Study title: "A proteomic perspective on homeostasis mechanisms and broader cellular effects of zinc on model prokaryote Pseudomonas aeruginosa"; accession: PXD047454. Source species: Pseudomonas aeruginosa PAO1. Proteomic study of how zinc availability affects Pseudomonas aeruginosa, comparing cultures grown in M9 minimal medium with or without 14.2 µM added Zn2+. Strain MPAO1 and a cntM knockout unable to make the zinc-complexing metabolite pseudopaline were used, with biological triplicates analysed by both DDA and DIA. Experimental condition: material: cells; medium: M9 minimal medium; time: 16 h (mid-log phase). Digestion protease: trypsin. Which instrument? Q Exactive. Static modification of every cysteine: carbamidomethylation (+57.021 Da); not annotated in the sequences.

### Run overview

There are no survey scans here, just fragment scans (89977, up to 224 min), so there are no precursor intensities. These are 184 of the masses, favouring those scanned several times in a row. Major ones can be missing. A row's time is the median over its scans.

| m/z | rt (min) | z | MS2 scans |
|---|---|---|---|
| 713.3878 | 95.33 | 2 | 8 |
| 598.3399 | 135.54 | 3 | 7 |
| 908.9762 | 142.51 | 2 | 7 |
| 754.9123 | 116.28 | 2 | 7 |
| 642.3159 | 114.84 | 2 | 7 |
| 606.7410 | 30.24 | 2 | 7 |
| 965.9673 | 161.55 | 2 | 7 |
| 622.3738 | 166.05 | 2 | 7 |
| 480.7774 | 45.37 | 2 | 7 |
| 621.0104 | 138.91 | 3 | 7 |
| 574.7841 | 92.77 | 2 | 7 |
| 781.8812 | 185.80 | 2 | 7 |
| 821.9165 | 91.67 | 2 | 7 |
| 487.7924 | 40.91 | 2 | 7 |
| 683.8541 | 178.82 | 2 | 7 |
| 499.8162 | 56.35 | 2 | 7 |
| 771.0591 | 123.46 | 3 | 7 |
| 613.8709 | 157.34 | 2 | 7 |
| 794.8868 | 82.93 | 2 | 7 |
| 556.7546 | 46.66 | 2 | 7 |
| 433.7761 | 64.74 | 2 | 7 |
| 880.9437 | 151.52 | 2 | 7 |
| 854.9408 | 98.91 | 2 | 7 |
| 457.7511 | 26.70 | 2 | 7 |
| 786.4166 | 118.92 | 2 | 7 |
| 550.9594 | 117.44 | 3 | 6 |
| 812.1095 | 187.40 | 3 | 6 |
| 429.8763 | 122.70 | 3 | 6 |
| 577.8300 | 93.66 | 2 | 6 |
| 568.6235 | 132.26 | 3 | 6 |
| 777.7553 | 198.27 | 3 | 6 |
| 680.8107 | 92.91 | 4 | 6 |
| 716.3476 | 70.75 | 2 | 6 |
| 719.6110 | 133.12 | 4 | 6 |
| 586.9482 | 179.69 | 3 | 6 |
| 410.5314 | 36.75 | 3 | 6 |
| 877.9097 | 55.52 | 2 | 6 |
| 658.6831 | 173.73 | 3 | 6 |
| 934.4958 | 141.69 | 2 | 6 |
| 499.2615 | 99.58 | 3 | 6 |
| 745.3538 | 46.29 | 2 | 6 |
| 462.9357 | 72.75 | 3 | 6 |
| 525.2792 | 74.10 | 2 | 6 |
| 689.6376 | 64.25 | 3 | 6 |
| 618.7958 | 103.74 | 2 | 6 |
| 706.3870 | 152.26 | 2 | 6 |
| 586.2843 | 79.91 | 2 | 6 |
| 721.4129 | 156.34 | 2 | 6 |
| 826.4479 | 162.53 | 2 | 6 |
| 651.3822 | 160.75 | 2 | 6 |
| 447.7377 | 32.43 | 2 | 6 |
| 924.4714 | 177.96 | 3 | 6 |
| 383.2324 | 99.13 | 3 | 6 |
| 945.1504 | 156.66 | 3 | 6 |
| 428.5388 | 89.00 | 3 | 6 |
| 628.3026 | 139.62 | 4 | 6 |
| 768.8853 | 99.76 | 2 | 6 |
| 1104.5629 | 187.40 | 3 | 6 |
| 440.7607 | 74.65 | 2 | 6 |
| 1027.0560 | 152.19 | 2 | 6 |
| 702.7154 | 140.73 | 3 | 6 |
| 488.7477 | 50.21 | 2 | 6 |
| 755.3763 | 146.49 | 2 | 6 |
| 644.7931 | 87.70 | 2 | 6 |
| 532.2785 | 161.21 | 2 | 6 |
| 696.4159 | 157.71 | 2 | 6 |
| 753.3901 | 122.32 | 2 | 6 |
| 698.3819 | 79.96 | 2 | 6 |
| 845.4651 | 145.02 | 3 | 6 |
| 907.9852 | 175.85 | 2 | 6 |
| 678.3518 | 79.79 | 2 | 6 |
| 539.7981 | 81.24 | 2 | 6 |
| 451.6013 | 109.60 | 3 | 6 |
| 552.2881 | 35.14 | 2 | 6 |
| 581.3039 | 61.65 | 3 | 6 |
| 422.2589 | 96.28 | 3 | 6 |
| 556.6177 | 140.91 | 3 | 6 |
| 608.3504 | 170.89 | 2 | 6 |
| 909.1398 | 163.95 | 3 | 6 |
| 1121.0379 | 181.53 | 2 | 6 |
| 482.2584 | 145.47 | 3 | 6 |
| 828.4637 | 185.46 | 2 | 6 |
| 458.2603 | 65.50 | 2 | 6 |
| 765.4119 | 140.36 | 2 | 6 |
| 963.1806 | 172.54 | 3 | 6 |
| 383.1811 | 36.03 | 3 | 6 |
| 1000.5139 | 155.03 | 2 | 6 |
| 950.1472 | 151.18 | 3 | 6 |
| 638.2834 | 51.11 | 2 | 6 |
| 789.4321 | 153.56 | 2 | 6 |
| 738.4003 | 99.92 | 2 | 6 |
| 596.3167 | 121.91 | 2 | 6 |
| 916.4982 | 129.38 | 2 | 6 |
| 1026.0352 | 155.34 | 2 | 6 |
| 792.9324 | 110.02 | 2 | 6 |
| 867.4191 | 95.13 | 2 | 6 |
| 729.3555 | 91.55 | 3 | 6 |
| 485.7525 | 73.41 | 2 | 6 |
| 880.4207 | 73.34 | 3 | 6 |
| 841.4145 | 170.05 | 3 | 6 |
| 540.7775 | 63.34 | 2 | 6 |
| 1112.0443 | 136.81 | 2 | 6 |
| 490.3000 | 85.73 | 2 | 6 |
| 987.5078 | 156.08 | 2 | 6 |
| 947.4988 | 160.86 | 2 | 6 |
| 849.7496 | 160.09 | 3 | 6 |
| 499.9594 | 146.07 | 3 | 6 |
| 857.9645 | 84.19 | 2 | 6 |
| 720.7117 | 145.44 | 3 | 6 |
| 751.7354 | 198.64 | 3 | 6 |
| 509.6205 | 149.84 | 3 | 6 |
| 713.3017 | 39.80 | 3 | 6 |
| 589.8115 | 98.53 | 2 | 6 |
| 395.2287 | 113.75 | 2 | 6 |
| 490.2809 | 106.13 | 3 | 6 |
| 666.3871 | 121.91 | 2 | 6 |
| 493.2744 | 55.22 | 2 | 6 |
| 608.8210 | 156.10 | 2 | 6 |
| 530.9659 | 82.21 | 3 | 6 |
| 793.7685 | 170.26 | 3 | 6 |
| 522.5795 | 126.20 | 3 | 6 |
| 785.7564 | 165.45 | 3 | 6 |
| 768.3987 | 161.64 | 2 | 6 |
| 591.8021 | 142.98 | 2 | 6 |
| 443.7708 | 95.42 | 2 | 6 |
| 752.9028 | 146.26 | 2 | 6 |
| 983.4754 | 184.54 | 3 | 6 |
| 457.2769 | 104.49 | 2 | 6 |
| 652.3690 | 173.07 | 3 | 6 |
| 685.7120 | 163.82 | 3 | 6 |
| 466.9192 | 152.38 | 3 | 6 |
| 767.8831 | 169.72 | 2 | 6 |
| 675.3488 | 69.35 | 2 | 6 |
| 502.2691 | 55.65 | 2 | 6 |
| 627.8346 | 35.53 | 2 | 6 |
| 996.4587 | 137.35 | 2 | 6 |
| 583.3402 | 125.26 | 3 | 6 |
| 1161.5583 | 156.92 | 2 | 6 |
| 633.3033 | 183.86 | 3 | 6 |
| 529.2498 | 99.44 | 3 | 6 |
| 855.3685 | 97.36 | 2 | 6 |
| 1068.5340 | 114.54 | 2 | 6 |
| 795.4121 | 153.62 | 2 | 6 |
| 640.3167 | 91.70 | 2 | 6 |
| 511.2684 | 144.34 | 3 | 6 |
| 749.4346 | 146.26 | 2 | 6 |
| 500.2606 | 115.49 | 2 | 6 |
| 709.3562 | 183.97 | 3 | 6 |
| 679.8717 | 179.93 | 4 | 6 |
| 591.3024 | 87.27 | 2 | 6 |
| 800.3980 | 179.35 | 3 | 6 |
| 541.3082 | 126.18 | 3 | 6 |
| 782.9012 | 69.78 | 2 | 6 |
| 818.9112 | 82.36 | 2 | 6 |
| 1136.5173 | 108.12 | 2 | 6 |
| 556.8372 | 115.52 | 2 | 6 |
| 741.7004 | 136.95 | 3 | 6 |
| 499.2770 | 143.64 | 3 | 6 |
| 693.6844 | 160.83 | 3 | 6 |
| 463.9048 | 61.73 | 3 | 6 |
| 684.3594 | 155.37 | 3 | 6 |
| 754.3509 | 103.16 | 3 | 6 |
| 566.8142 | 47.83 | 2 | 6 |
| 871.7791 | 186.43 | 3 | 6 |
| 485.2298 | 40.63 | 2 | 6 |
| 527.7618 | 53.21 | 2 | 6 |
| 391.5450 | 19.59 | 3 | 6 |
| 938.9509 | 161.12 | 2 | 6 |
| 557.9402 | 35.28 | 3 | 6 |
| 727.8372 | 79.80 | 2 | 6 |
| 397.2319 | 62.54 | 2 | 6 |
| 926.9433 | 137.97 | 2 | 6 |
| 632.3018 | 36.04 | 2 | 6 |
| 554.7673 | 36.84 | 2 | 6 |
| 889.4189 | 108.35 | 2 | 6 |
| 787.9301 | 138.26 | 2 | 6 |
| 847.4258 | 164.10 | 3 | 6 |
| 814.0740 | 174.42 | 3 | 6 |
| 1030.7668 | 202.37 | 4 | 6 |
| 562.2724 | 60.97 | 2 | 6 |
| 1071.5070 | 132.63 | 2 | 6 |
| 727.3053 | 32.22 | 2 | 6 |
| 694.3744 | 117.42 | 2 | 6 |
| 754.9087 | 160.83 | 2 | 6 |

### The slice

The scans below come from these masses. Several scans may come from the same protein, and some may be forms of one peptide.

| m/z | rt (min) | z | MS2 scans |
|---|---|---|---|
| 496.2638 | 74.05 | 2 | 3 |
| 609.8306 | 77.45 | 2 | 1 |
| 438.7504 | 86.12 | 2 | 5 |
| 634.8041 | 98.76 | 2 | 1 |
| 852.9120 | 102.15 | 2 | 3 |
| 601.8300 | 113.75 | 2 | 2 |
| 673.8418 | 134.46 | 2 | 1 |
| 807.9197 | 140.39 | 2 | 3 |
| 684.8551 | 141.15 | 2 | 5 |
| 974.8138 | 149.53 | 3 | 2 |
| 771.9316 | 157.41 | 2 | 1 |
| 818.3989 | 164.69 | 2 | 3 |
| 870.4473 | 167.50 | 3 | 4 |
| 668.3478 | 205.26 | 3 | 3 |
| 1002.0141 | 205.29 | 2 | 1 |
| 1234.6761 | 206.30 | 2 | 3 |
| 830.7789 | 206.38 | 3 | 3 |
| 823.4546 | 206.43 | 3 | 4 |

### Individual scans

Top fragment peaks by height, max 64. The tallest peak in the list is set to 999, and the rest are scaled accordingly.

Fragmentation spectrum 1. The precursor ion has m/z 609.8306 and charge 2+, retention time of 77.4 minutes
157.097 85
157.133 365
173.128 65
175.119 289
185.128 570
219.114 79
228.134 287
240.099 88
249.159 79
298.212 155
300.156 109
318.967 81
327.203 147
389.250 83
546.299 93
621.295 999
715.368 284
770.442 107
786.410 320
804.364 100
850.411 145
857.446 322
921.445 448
Ion assignments: 157.133 (a2); 175.119 (y1); 185.128 (b2); 298.212 (b3); 327.203 (int AIAA); 389.250 (y3); 715.368 (y6-CH4SO); 786.410 (y7-CH4SO); 850.411 (y7); 857.446 (y8-CH4SO); 921.445 (y8)
Best match: LAIAAQM(ox)DTLR 0.99

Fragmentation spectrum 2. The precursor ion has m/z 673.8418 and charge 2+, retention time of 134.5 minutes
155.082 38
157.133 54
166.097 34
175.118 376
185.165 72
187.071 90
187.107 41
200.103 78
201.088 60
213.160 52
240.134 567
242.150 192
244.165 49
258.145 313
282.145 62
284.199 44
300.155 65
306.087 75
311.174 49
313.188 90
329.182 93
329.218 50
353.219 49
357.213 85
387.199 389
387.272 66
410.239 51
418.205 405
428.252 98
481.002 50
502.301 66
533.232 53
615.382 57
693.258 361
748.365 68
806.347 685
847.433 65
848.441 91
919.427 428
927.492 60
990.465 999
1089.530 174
Ion assignments: 175.118 (y1); 185.165 (int LV-CO); 213.160 (int LV); 240.134 (b3-H2O); 258.145 (b3); 284.199 (int LVA); 329.218 (a4); 357.213 (b4); 410.239 (b5-H2O); 418.205 (y4); 428.252 (b5); 533.232 (y5); 693.258 (y6); 806.347 (y7); 919.427 (y8); 990.465 (y9); 1089.530 (y10)
Best match: GSLVAILCDGGER 0.99
Likely also present: EGLAQVVFDPDR [z=2] - 187.071 (b2); 300.155 (b3); 387.199 (y3); 748.365 (y6); 847.433 (y7)

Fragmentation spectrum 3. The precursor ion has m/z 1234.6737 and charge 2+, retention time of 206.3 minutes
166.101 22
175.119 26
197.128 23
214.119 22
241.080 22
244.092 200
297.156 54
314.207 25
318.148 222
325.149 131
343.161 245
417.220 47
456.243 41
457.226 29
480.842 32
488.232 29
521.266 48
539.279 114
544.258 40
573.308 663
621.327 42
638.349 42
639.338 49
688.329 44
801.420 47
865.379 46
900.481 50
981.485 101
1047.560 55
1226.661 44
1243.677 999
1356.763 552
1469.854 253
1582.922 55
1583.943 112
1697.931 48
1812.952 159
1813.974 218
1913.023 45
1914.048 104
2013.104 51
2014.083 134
Ion assignments: 175.119 (y1); 197.128 (int PV); 214.119 (int NV); 244.092 (b2); 314.207 (int VLT); 325.149 (b3-H2O); 343.161 (b3); 417.220 (y3); 456.243 (b4); 457.226 (int DDLI); 539.279 (b5-H2O); 573.308 (y5); 638.349 (b6-H2O); 639.338 (b6-NH3); 688.329 (y6); 801.420 (y7); 900.481 (y8); 981.485 (b9-H2O); 1047.560 (y9); 1226.661 (y11-NH3); 1243.677 (y11); 1356.763 (y12); 1469.854 (y13); 1582.922 (y14); 1697.931 (y15); 1812.952 (y16); 2013.104 (y18)
Best match: ENVLTVDDLILPVFVLDGVNQR 0.99

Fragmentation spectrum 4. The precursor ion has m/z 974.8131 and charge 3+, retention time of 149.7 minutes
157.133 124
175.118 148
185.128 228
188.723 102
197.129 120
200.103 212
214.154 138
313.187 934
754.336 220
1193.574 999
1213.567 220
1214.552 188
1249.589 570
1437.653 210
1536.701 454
Ion assignments: 157.133 (a2); 175.118 (y1); 185.128 (b2); 200.103 (int AQ); 313.187 (b3); 754.336 (y6); 1193.574 (y10); 1213.567 (y21²⁺); 1437.653 (y12); 1536.701 (y13)
Best match: IAQIAFYGGQSHLVEDPTQIYAESER 0.90

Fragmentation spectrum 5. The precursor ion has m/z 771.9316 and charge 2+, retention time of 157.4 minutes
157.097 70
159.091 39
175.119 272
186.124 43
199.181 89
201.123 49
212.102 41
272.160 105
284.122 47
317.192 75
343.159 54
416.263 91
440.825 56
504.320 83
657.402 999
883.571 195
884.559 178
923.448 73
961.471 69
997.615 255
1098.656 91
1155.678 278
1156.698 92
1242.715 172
Ion assignments: 157.097 (b2); 175.119 (y1); 186.124 (a3); 317.192 (y3); 416.263 (y4); 657.402 (y7); 883.571 (y9); 997.615 (y10); 1098.656 (y11); 1155.678 (y12); 1242.715 (y13)
Best match: VGGSSGTNLIGALVAAR 0.99

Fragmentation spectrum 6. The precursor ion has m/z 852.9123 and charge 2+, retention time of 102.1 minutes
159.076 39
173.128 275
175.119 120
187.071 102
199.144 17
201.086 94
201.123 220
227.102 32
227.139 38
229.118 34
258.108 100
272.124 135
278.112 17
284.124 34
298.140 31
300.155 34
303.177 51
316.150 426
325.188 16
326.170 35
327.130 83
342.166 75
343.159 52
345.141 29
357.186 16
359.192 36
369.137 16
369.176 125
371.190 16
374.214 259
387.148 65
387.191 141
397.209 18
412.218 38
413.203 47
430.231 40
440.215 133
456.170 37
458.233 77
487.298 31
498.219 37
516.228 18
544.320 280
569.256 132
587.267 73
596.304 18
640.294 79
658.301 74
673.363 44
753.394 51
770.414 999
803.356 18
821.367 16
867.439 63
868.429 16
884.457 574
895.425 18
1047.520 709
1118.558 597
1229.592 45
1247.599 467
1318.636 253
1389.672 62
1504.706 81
Ion assignments: 159.076 (int DA-CO); 173.128 (a2); 175.119 (y1); 187.071 (int DA); 201.086 (int AE); 201.123 (b2); 227.102 (int PE); 229.118 (int LD); 258.108 (int DAA); 272.124 (int AAE); 278.112 (int YN); 284.124 (int PEG); 298.140 (b3-H2O); 300.155 (int LDA); 303.177 (y2); 316.150 (b3); 343.159 (int AAEA); 357.186 (y3-NH3); 359.192 (a4); 369.176 (b4-H2O); 371.190 (int LDAA); 374.214 (y3); 387.148 (int DAAE); 387.191 (b4); 397.209 (int PEGI); 440.215 (b5-H2O); 487.298 (y4); 544.320 (y5); 569.256 (b6-H2O); 587.267 (b6); 596.304 (int PEGIAQ); 640.294 (b7-H2O); 658.301 (b7); 673.363 (y6); 753.394 (y7-NH3); 770.414 (y7); 803.356 (b8-H2O); 821.367 (b8); 867.439 (y8-NH3); 884.457 (y8); 1047.520 (y9); 1118.558 (y10); 1229.592 (y11-H2O); 1247.599 (y11); 1318.636 (y12); 1389.672 (y13); 1504.706 (y14)
Best match: SLDAAEAYNPEGIAQR 0.99

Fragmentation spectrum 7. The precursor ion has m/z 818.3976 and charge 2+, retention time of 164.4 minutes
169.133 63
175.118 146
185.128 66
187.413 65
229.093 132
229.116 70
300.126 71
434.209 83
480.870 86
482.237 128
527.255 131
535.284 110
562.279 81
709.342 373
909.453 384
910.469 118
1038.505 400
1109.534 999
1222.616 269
Ion assignments: 175.118 (y1); 185.128 (int IA); 229.093 (int NN); 300.126 (b3); 527.255 (b5); 562.279 (y4); 709.342 (y5); 909.453 (y7); 1038.505 (y8); 1109.534 (y9); 1222.616 (y10)
Best match: ANNNIAESIFQQMR 0.99

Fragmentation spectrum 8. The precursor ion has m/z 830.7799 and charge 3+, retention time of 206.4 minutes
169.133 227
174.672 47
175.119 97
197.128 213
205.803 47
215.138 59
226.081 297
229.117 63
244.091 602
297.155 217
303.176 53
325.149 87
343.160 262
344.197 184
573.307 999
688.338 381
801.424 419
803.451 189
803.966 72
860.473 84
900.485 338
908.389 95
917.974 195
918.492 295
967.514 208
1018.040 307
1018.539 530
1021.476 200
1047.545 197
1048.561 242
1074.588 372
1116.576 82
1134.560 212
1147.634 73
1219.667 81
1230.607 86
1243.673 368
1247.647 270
Relative to scan 3, the neutral mass is about 21.99 Da heavier. The peaks in common include scan 3's b3, y1, y5, y6, y7, y8, y9 and y11.
Ion assignments: 169.133 (int PV-CO); 175.119 (y1); 197.128 (int PV); 215.138 (int LT); 226.081 (b2-H2O); 229.117 (int LD); 244.091 (b2); 303.176 (y2); 325.149 (b3-H2O); 343.160 (b3); 344.197 (int PVF); 573.307 (y5); 688.338 (y6); 801.424 (y7); 860.473 (y15²⁺); 900.485 (y8); 908.389 (b8); 917.974 (y16²⁺); 967.514 (y17²⁺); 1018.040 (y18²⁺); 1018.539 (y18²⁺ isotope); 1021.476 (b9); 1047.545 (y9); 1074.588 (y19²⁺); 1134.560 (b10); 1230.607 (b11-NH3); 1243.673 (y11); 1247.647 (b11)
Best match: ENVLTVDDLILPVFVLDGVNQR and a sodium ion in place of a proton (+21.982 Da), position not fixed by the fragments 0.90

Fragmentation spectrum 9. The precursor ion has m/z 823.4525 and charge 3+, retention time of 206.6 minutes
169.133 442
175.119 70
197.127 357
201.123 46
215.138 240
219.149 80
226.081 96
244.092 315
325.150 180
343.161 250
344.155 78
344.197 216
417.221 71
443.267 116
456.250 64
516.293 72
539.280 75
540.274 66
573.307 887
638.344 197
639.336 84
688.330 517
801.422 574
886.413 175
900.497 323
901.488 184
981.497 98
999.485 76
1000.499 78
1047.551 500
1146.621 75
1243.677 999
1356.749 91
The same neutral mass as scan 3, at another charge and at about the same time. Recurring here: scan 3's y3, y5, y6, y7, y8, y9, y11 and y12.
Ion assignments: 169.133 (int PV-CO); 175.119 (y1); 197.127 (int PV); 201.123 (int TV); 215.138 (int LT); 226.081 (b2-H2O); 244.092 (b2); 325.150 (b3-H2O); 343.161 (b3); 344.197 (int PVF); 417.221 (y3); 443.267 (int PVFV); 456.250 (b4); 516.293 (y4); 539.280 (b5-H2O); 540.274 (b5-NH3); 573.307 (y5); 638.344 (b6-H2O); 639.336 (b6-NH3); 688.330 (y6); 801.422 (y7); 886.413 (b8); 900.497 (y8); 981.497 (b9-H2O); 999.485 (b9); 1047.551 (y9); 1146.621 (y10); 1243.677 (y11); 1356.749 (y12)
Best match: ENVLTVDDLILPVFVLDGVNQR 0.99

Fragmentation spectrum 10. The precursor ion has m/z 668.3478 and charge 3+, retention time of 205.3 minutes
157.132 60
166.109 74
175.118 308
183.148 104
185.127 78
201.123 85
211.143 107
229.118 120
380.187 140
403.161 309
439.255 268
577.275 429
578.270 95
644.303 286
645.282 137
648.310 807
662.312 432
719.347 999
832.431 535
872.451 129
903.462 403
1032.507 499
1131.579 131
Ion assignments: 157.132 (int AL-CO); 175.118 (y1); 183.148 (int PL-CO); 185.127 (int AL); 201.123 (int VE-CO); 211.143 (int PL); 229.118 (int VE); 403.161 (b4-NH3); 439.255 (int EPLV); 577.275 (y4); 644.303 (b6-H2O); 645.282 (b6-NH3); 648.310 (y5); 662.312 (b6); 719.347 (y6); 832.431 (y7); 872.451 (b8); 903.462 (y8); 1032.507 (y9); 1131.579 (y10)
Best match: QGYALEPLVEALAACIER 0.99

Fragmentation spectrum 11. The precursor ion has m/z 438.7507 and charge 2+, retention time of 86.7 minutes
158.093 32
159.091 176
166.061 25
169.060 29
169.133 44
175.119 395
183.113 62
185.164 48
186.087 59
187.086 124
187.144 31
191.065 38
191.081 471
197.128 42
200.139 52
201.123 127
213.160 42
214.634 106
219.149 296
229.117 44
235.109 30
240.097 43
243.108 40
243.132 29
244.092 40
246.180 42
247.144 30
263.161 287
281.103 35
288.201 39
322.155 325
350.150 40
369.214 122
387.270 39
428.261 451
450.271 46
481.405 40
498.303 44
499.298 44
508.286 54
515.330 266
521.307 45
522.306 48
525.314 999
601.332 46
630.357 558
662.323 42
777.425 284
Ion assignments: 158.093 (y1-NH3); 175.119 (y1); 219.149 (a2); 247.144 (b2); 387.270 (y3); 498.303 (y4-NH3); 515.330 (y4); 630.357 (y5); 777.425 (y6)
Best match: VFDQLVR 0.99

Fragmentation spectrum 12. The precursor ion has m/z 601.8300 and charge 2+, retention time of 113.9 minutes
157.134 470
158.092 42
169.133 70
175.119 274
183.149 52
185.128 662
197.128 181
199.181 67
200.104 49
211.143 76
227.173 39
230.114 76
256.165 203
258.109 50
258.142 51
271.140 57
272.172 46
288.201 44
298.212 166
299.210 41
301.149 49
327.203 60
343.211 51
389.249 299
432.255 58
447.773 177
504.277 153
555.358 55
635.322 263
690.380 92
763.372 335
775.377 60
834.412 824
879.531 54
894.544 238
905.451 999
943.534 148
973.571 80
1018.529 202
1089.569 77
Against scan 1, the neutral mass is about 16.00 Da lighter. The peaks in common include scan 1's b2, b3, y1 and y3. Shifted by that mass: scan 1's y7 to 834.412, y8 to 905.451.
Ion assignments: 157.134 (a2); 158.092 (y1-NH3); 175.119 (y1); 185.128 (b2); 200.104 (int AQ); 256.165 (int AIA); 271.140 (int AAQ); 288.201 (y2); 298.212 (b3); 327.203 (int AIAA); 389.249 (y3); 504.277 (y4); 635.322 (y5); 763.372 (y6); 834.412 (y7); 905.451 (y8); 1018.529 (y9); 1089.569 (y10)
Best match: LAIAAQMDTLR 0.99

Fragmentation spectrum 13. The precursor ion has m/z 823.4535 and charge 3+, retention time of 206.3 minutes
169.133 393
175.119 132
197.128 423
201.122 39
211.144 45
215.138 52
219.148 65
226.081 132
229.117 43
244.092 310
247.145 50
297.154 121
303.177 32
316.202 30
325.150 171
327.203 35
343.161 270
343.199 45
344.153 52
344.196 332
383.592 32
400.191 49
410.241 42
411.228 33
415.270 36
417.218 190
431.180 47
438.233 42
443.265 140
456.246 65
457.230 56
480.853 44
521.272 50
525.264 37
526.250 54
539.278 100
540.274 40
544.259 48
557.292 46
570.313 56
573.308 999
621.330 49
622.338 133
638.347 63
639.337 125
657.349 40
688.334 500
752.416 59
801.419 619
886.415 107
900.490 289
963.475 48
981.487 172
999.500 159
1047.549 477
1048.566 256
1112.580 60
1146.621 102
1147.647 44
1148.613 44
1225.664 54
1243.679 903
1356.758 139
Same precursor as scan 9 and at about the same time. The peaks in common include that scan's y5, y6, y7, y8, y9, y10, y11 and y12.
Ion assignments: 169.133 (int PV-CO); 175.119 (y1); 197.128 (int PV); 201.122 (int TV); 211.144 (int LP); 215.138 (int LT); 219.148 (int VF-CO); 226.081 (b2-H2O); 229.117 (int DL); 244.092 (b2); 247.145 (int VF); 303.177 (y2); 325.150 (b3-H2O); 327.203 (int NVL); 343.161 (b3); 344.196 (int PVF); 400.191 (y3-NH3); 417.218 (y3); 438.233 (b4-H2O); 443.265 (int PVFV); 456.246 (b4); 457.230 (int DDLI); 539.278 (b5-H2O); 557.292 (b5); 573.308 (y5); 622.338 (y11²⁺); 638.347 (b6-H2O); 639.337 (b6-NH3); 688.334 (y6); 801.419 (y7); 886.415 (b8); 900.490 (y8); 981.487 (b9-H2O); 999.500 (b9); 1047.549 (y9); 1112.580 (b10); 1146.621 (y10); 1225.664 (b11); 1243.679 (y11); 1356.758 (y12)
Best match: ENVLTVDDLILPVFVLDGVNQR 0.99

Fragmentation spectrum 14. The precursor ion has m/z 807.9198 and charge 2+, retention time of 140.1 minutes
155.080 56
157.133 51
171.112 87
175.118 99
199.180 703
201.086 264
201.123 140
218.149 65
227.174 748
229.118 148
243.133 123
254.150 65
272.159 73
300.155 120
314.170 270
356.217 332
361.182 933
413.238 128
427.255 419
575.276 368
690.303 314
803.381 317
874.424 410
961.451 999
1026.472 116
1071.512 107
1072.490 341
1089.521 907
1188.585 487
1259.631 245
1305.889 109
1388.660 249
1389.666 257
Ion assignments: 171.112 (int AV); 175.118 (y1); 199.180 (a2); 201.086 (int EA); 201.123 (int LD-CO); 227.174 (b2); 229.118 (int LD); 243.133 (int LE); 254.150 (int SAL-H2O); 272.159 (int SAL); 300.155 (int EAV); 314.170 (int LEA); 356.217 (b3); 361.182 (y3); 413.238 (int LEAV); 427.255 (b4); 575.276 (y5); 690.303 (y6); 803.381 (y7); 874.424 (y8); 961.451 (y9); 1071.512 (y10-H2O); 1072.490 (y10-NH3); 1089.521 (y10); 1188.585 (y11); 1388.660 (y13); 1389.666 (y13 isotope)
Best match: LLEAVQSALDVDGER 0.99

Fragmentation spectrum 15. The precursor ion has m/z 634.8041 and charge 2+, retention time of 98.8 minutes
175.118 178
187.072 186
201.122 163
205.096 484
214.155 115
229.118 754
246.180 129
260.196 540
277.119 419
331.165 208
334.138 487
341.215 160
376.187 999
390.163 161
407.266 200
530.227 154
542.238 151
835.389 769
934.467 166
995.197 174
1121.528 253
Ion assignments: none made
Best match: not identified

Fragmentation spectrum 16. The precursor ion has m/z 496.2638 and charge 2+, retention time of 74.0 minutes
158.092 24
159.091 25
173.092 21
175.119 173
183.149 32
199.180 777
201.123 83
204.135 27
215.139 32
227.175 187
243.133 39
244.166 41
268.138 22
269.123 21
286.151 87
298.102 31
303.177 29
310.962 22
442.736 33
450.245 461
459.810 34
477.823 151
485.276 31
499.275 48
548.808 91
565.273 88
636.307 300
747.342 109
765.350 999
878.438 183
Ion assignments: 158.092 (y1-NH3); 175.119 (y1); 199.180 (a2); 215.139 (int IE-CO); 227.175 (b2); 243.133 (int IE); 286.151 (y2-NH3); 303.177 (y2); 450.245 (y3); 565.273 (y4); 636.307 (y5); 747.342 (y6-H2O); 765.350 (y6); 878.438 (y7)
Best match: IIEADFQR 0.99

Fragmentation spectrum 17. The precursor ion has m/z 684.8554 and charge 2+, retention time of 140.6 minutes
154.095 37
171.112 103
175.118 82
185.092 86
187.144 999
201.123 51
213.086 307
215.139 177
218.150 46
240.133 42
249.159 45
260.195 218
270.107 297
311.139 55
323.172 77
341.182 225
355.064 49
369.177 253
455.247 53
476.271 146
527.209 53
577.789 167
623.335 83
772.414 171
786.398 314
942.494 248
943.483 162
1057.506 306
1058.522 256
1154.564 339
Ion assignments: 185.092 (int PD-CO); 187.144 (a2); 213.086 (int PD); 215.139 (b2); 260.195 (y2); 270.107 (int PDG); 311.139 (int YF); 369.177 (int PDGV); 476.271 (y4); 527.209 (int YFTD); 577.789 (y10²⁺); 623.335 (y5); 786.398 (y6); 942.494 (y8); 1057.506 (y9); 1154.564 (y10)
Best match: TLPDGVYFTDLK 0.99

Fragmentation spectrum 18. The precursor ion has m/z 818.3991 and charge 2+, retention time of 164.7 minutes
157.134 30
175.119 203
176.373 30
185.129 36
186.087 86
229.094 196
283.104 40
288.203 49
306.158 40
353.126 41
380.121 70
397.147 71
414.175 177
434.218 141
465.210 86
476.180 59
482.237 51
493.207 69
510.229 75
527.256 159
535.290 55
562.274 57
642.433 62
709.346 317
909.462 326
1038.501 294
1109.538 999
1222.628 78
Same precursor as scan 7 and at about the same time. The peaks in common include scan 7's b5, y1, y4, y5, y7, y8, y9 and y10.
Ion assignments: 157.134 (int IA-CO); 175.119 (y1); 185.129 (int IA); 186.087 (b2); 229.094 (int NN); 283.104 (b3-NH3); 306.158 (y2); 397.147 (b4-NH3); 414.175 (b4); 434.218 (y3); 510.229 (b5-NH3); 527.256 (b5); 562.274 (y4); 709.346 (y5); 909.462 (y7); 1038.501 (y8); 1109.538 (y9); 1222.628 (y10)
Best match: ANNNIAESIFQQMR 0.99

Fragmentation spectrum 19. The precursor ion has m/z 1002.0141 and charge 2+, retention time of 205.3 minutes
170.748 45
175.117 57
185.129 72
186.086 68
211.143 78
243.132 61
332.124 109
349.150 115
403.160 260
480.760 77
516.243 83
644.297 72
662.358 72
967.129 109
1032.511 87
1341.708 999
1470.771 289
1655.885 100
Ion assignments: 175.117 (y1); 185.129 (int AL); 186.086 (b2); 211.143 (int PL); 243.132 (int LE); 332.124 (b3-NH3); 349.150 (b3); 403.160 (b4-NH3); 516.243 (b5-NH3); 644.297 (b6-H2O); 662.358 (y12-H2O²⁺); 1032.511 (y9); 1341.708 (y12); 1470.771 (y13)
Best match: QGYALEPLVEALAACIER 0.90

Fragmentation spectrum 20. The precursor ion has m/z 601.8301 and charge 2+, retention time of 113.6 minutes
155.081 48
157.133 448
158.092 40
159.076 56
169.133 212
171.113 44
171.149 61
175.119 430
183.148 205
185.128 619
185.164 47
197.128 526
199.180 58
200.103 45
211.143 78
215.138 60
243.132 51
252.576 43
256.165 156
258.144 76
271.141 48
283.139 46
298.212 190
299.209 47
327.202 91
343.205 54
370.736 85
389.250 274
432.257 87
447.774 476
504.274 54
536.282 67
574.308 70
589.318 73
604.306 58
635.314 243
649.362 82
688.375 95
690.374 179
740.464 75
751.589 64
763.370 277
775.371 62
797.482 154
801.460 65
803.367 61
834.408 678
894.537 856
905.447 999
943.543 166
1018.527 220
The same precursor as scan 12 and at about the same time. The peaks in common include scan 12's y1, y3, y4, y5, y6, y7, y8 and y9.
Ion assignments: 157.133 (a2); 158.092 (y1-NH3); 175.119 (y1); 185.128 (b2); 197.128 (int TL-H2O); 200.103 (int AQ); 215.138 (int TL); 256.165 (int AIA); 271.141 (int AAQ); 298.212 (b3); 327.202 (int AIAA); 389.250 (y3); 504.274 (y4); 536.282 (y10-H2O²⁺); 635.314 (y5); 763.370 (y6); 834.408 (y7); 905.447 (y8); 1018.527 (y9)
Best match: LAIAAQMDTLR 0.99

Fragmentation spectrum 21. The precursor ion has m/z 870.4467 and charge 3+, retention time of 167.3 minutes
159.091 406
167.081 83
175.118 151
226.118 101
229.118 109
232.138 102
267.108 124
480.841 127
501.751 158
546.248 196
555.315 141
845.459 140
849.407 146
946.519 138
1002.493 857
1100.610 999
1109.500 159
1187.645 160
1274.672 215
Ion assignments: 159.091 (imm(W)); 175.118 (y1); 232.138 (y2); 267.108 (b2); 546.248 (b9-H2O²⁺); 946.519 (y10); 1100.610 (y12); 1109.500 (b9); 1187.645 (y13); 1274.672 (y14)
Best match: HEPYPTPTWLISSPGTGGTLATLGR 0.90

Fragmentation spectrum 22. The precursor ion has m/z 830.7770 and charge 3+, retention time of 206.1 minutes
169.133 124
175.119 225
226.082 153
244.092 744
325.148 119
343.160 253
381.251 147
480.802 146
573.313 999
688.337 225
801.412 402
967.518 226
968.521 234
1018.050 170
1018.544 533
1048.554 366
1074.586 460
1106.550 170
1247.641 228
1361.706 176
Ion assignments: 175.119 (y1); 226.082 (b2-H2O); 244.092 (b2); 325.148 (b3-H2O); 343.160 (b3); 573.313 (y5); 688.337 (y6); 801.412 (y7); 967.518 (y17²⁺); 1018.050 (y18²⁺); 1074.586 (y19²⁺); 1247.641 (b11)
Best match: ENVLTVDDLILPVFVLDGVNQR + a sodium ion in place of a proton (+21.982 Da) (site open) 0.40

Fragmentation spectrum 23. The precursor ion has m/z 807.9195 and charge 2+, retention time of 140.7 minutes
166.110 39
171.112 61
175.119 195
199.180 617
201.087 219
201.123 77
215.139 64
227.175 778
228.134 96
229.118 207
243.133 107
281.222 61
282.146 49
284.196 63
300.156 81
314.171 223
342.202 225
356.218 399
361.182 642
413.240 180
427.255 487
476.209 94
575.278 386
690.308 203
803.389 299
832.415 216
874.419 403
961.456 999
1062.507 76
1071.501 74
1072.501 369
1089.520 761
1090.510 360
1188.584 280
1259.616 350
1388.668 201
The same precursor as scan 14. Recurring here: scan 14's y5, y6, y7, y8, y9, y10, y11 and y13.
Ion assignments: 171.112 (int AV); 175.119 (y1); 199.180 (a2); 201.087 (int EA); 201.123 (int LD-CO); 215.139 (int LE-CO); 227.175 (b2); 228.134 (int VQ); 229.118 (int LD); 243.133 (int LE); 282.146 (int EAV-H2O); 300.156 (int EAV); 314.171 (int LEA); 356.218 (b3); 361.182 (y3); 413.240 (int LEAV); 427.255 (b4); 476.209 (y4); 575.278 (y5); 690.308 (y6); 803.389 (y7); 874.419 (y8); 961.456 (y9); 1071.501 (y10-H2O); 1089.520 (y10); 1188.584 (y11); 1259.616 (y12); 1388.668 (y13)
Best match: LLEAVQSALDVDGER 0.99

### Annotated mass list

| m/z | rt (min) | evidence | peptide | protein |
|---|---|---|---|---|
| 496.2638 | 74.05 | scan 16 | IIEADFQR | cds1 |
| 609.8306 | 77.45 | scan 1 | LAIAAQM(ox)DTLR | dnaK |
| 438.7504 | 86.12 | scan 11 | VFDQLVR | dnaK |
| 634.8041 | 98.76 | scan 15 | unassigned | - |
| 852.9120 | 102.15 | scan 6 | SLDAAEAYNPEGIAQR | hemB |
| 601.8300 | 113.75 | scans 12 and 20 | LAIAAQMDTLR | dnaK |
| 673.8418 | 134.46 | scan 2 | GSLVAILCDGGER | cds1 |
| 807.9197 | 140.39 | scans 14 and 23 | LLEAVQSALDVDGER | dnaK |
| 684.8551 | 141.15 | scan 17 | TLPDGVYFTDLK | dnaK |
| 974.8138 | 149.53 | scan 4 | IAQIAFYGGQSHLVEDPTQIYAESER | cds1 |
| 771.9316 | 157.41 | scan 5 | VGGSSGTNLIGALVAAR | cds1 |
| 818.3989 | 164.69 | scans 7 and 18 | ANNNIAESIFQQMR | cds1 |
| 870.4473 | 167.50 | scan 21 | HEPYPTPTWLISSPGTGGTLATLGR | cds1 |
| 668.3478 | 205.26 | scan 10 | QGYALEPLVEALAACIER | cds1 |
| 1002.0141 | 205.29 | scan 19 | QGYALEPLVEALAACIER | cds1 |
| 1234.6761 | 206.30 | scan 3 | ENVLTVDDLILPVFVLDGVNQR | hemB |
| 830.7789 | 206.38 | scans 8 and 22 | ENVLTVDDLILPVFVLDGVNQR with a sodium ion in place of a proton (+21.982 Da); the site is not settled | hemB |
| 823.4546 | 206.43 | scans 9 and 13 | ENVLTVDDLILPVFVLDGVNQR | hemB |

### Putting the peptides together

- Scans 1, 11, 12, 14, 17, 20 and 23: 4 peptides of Chaperone protein DnaK (dnaK, A0A3M5EWU7). These scans cover residues 542-556, 564-574 and 639-657 of its 736 residues.
- Scans 2, 4, 5, 7, 10, 16, 18, 19 and 21: 7 peptides of L-cysteine desulfhydrase Cds1 (cds1, Q9I4R3). These scans cover residues 15-22, 114-139, 163-201, 284-300, 309-321 and 335-352 of its 365 residues.
- Scans 3, 6, 8, 9 and 13: 2 peptides of Delta-aminolevulinic acid dehydratase (hemB, Q59643). These scans cover residues 30-51 and 95-110 of its 337 residues. Scan 22 may belong here too.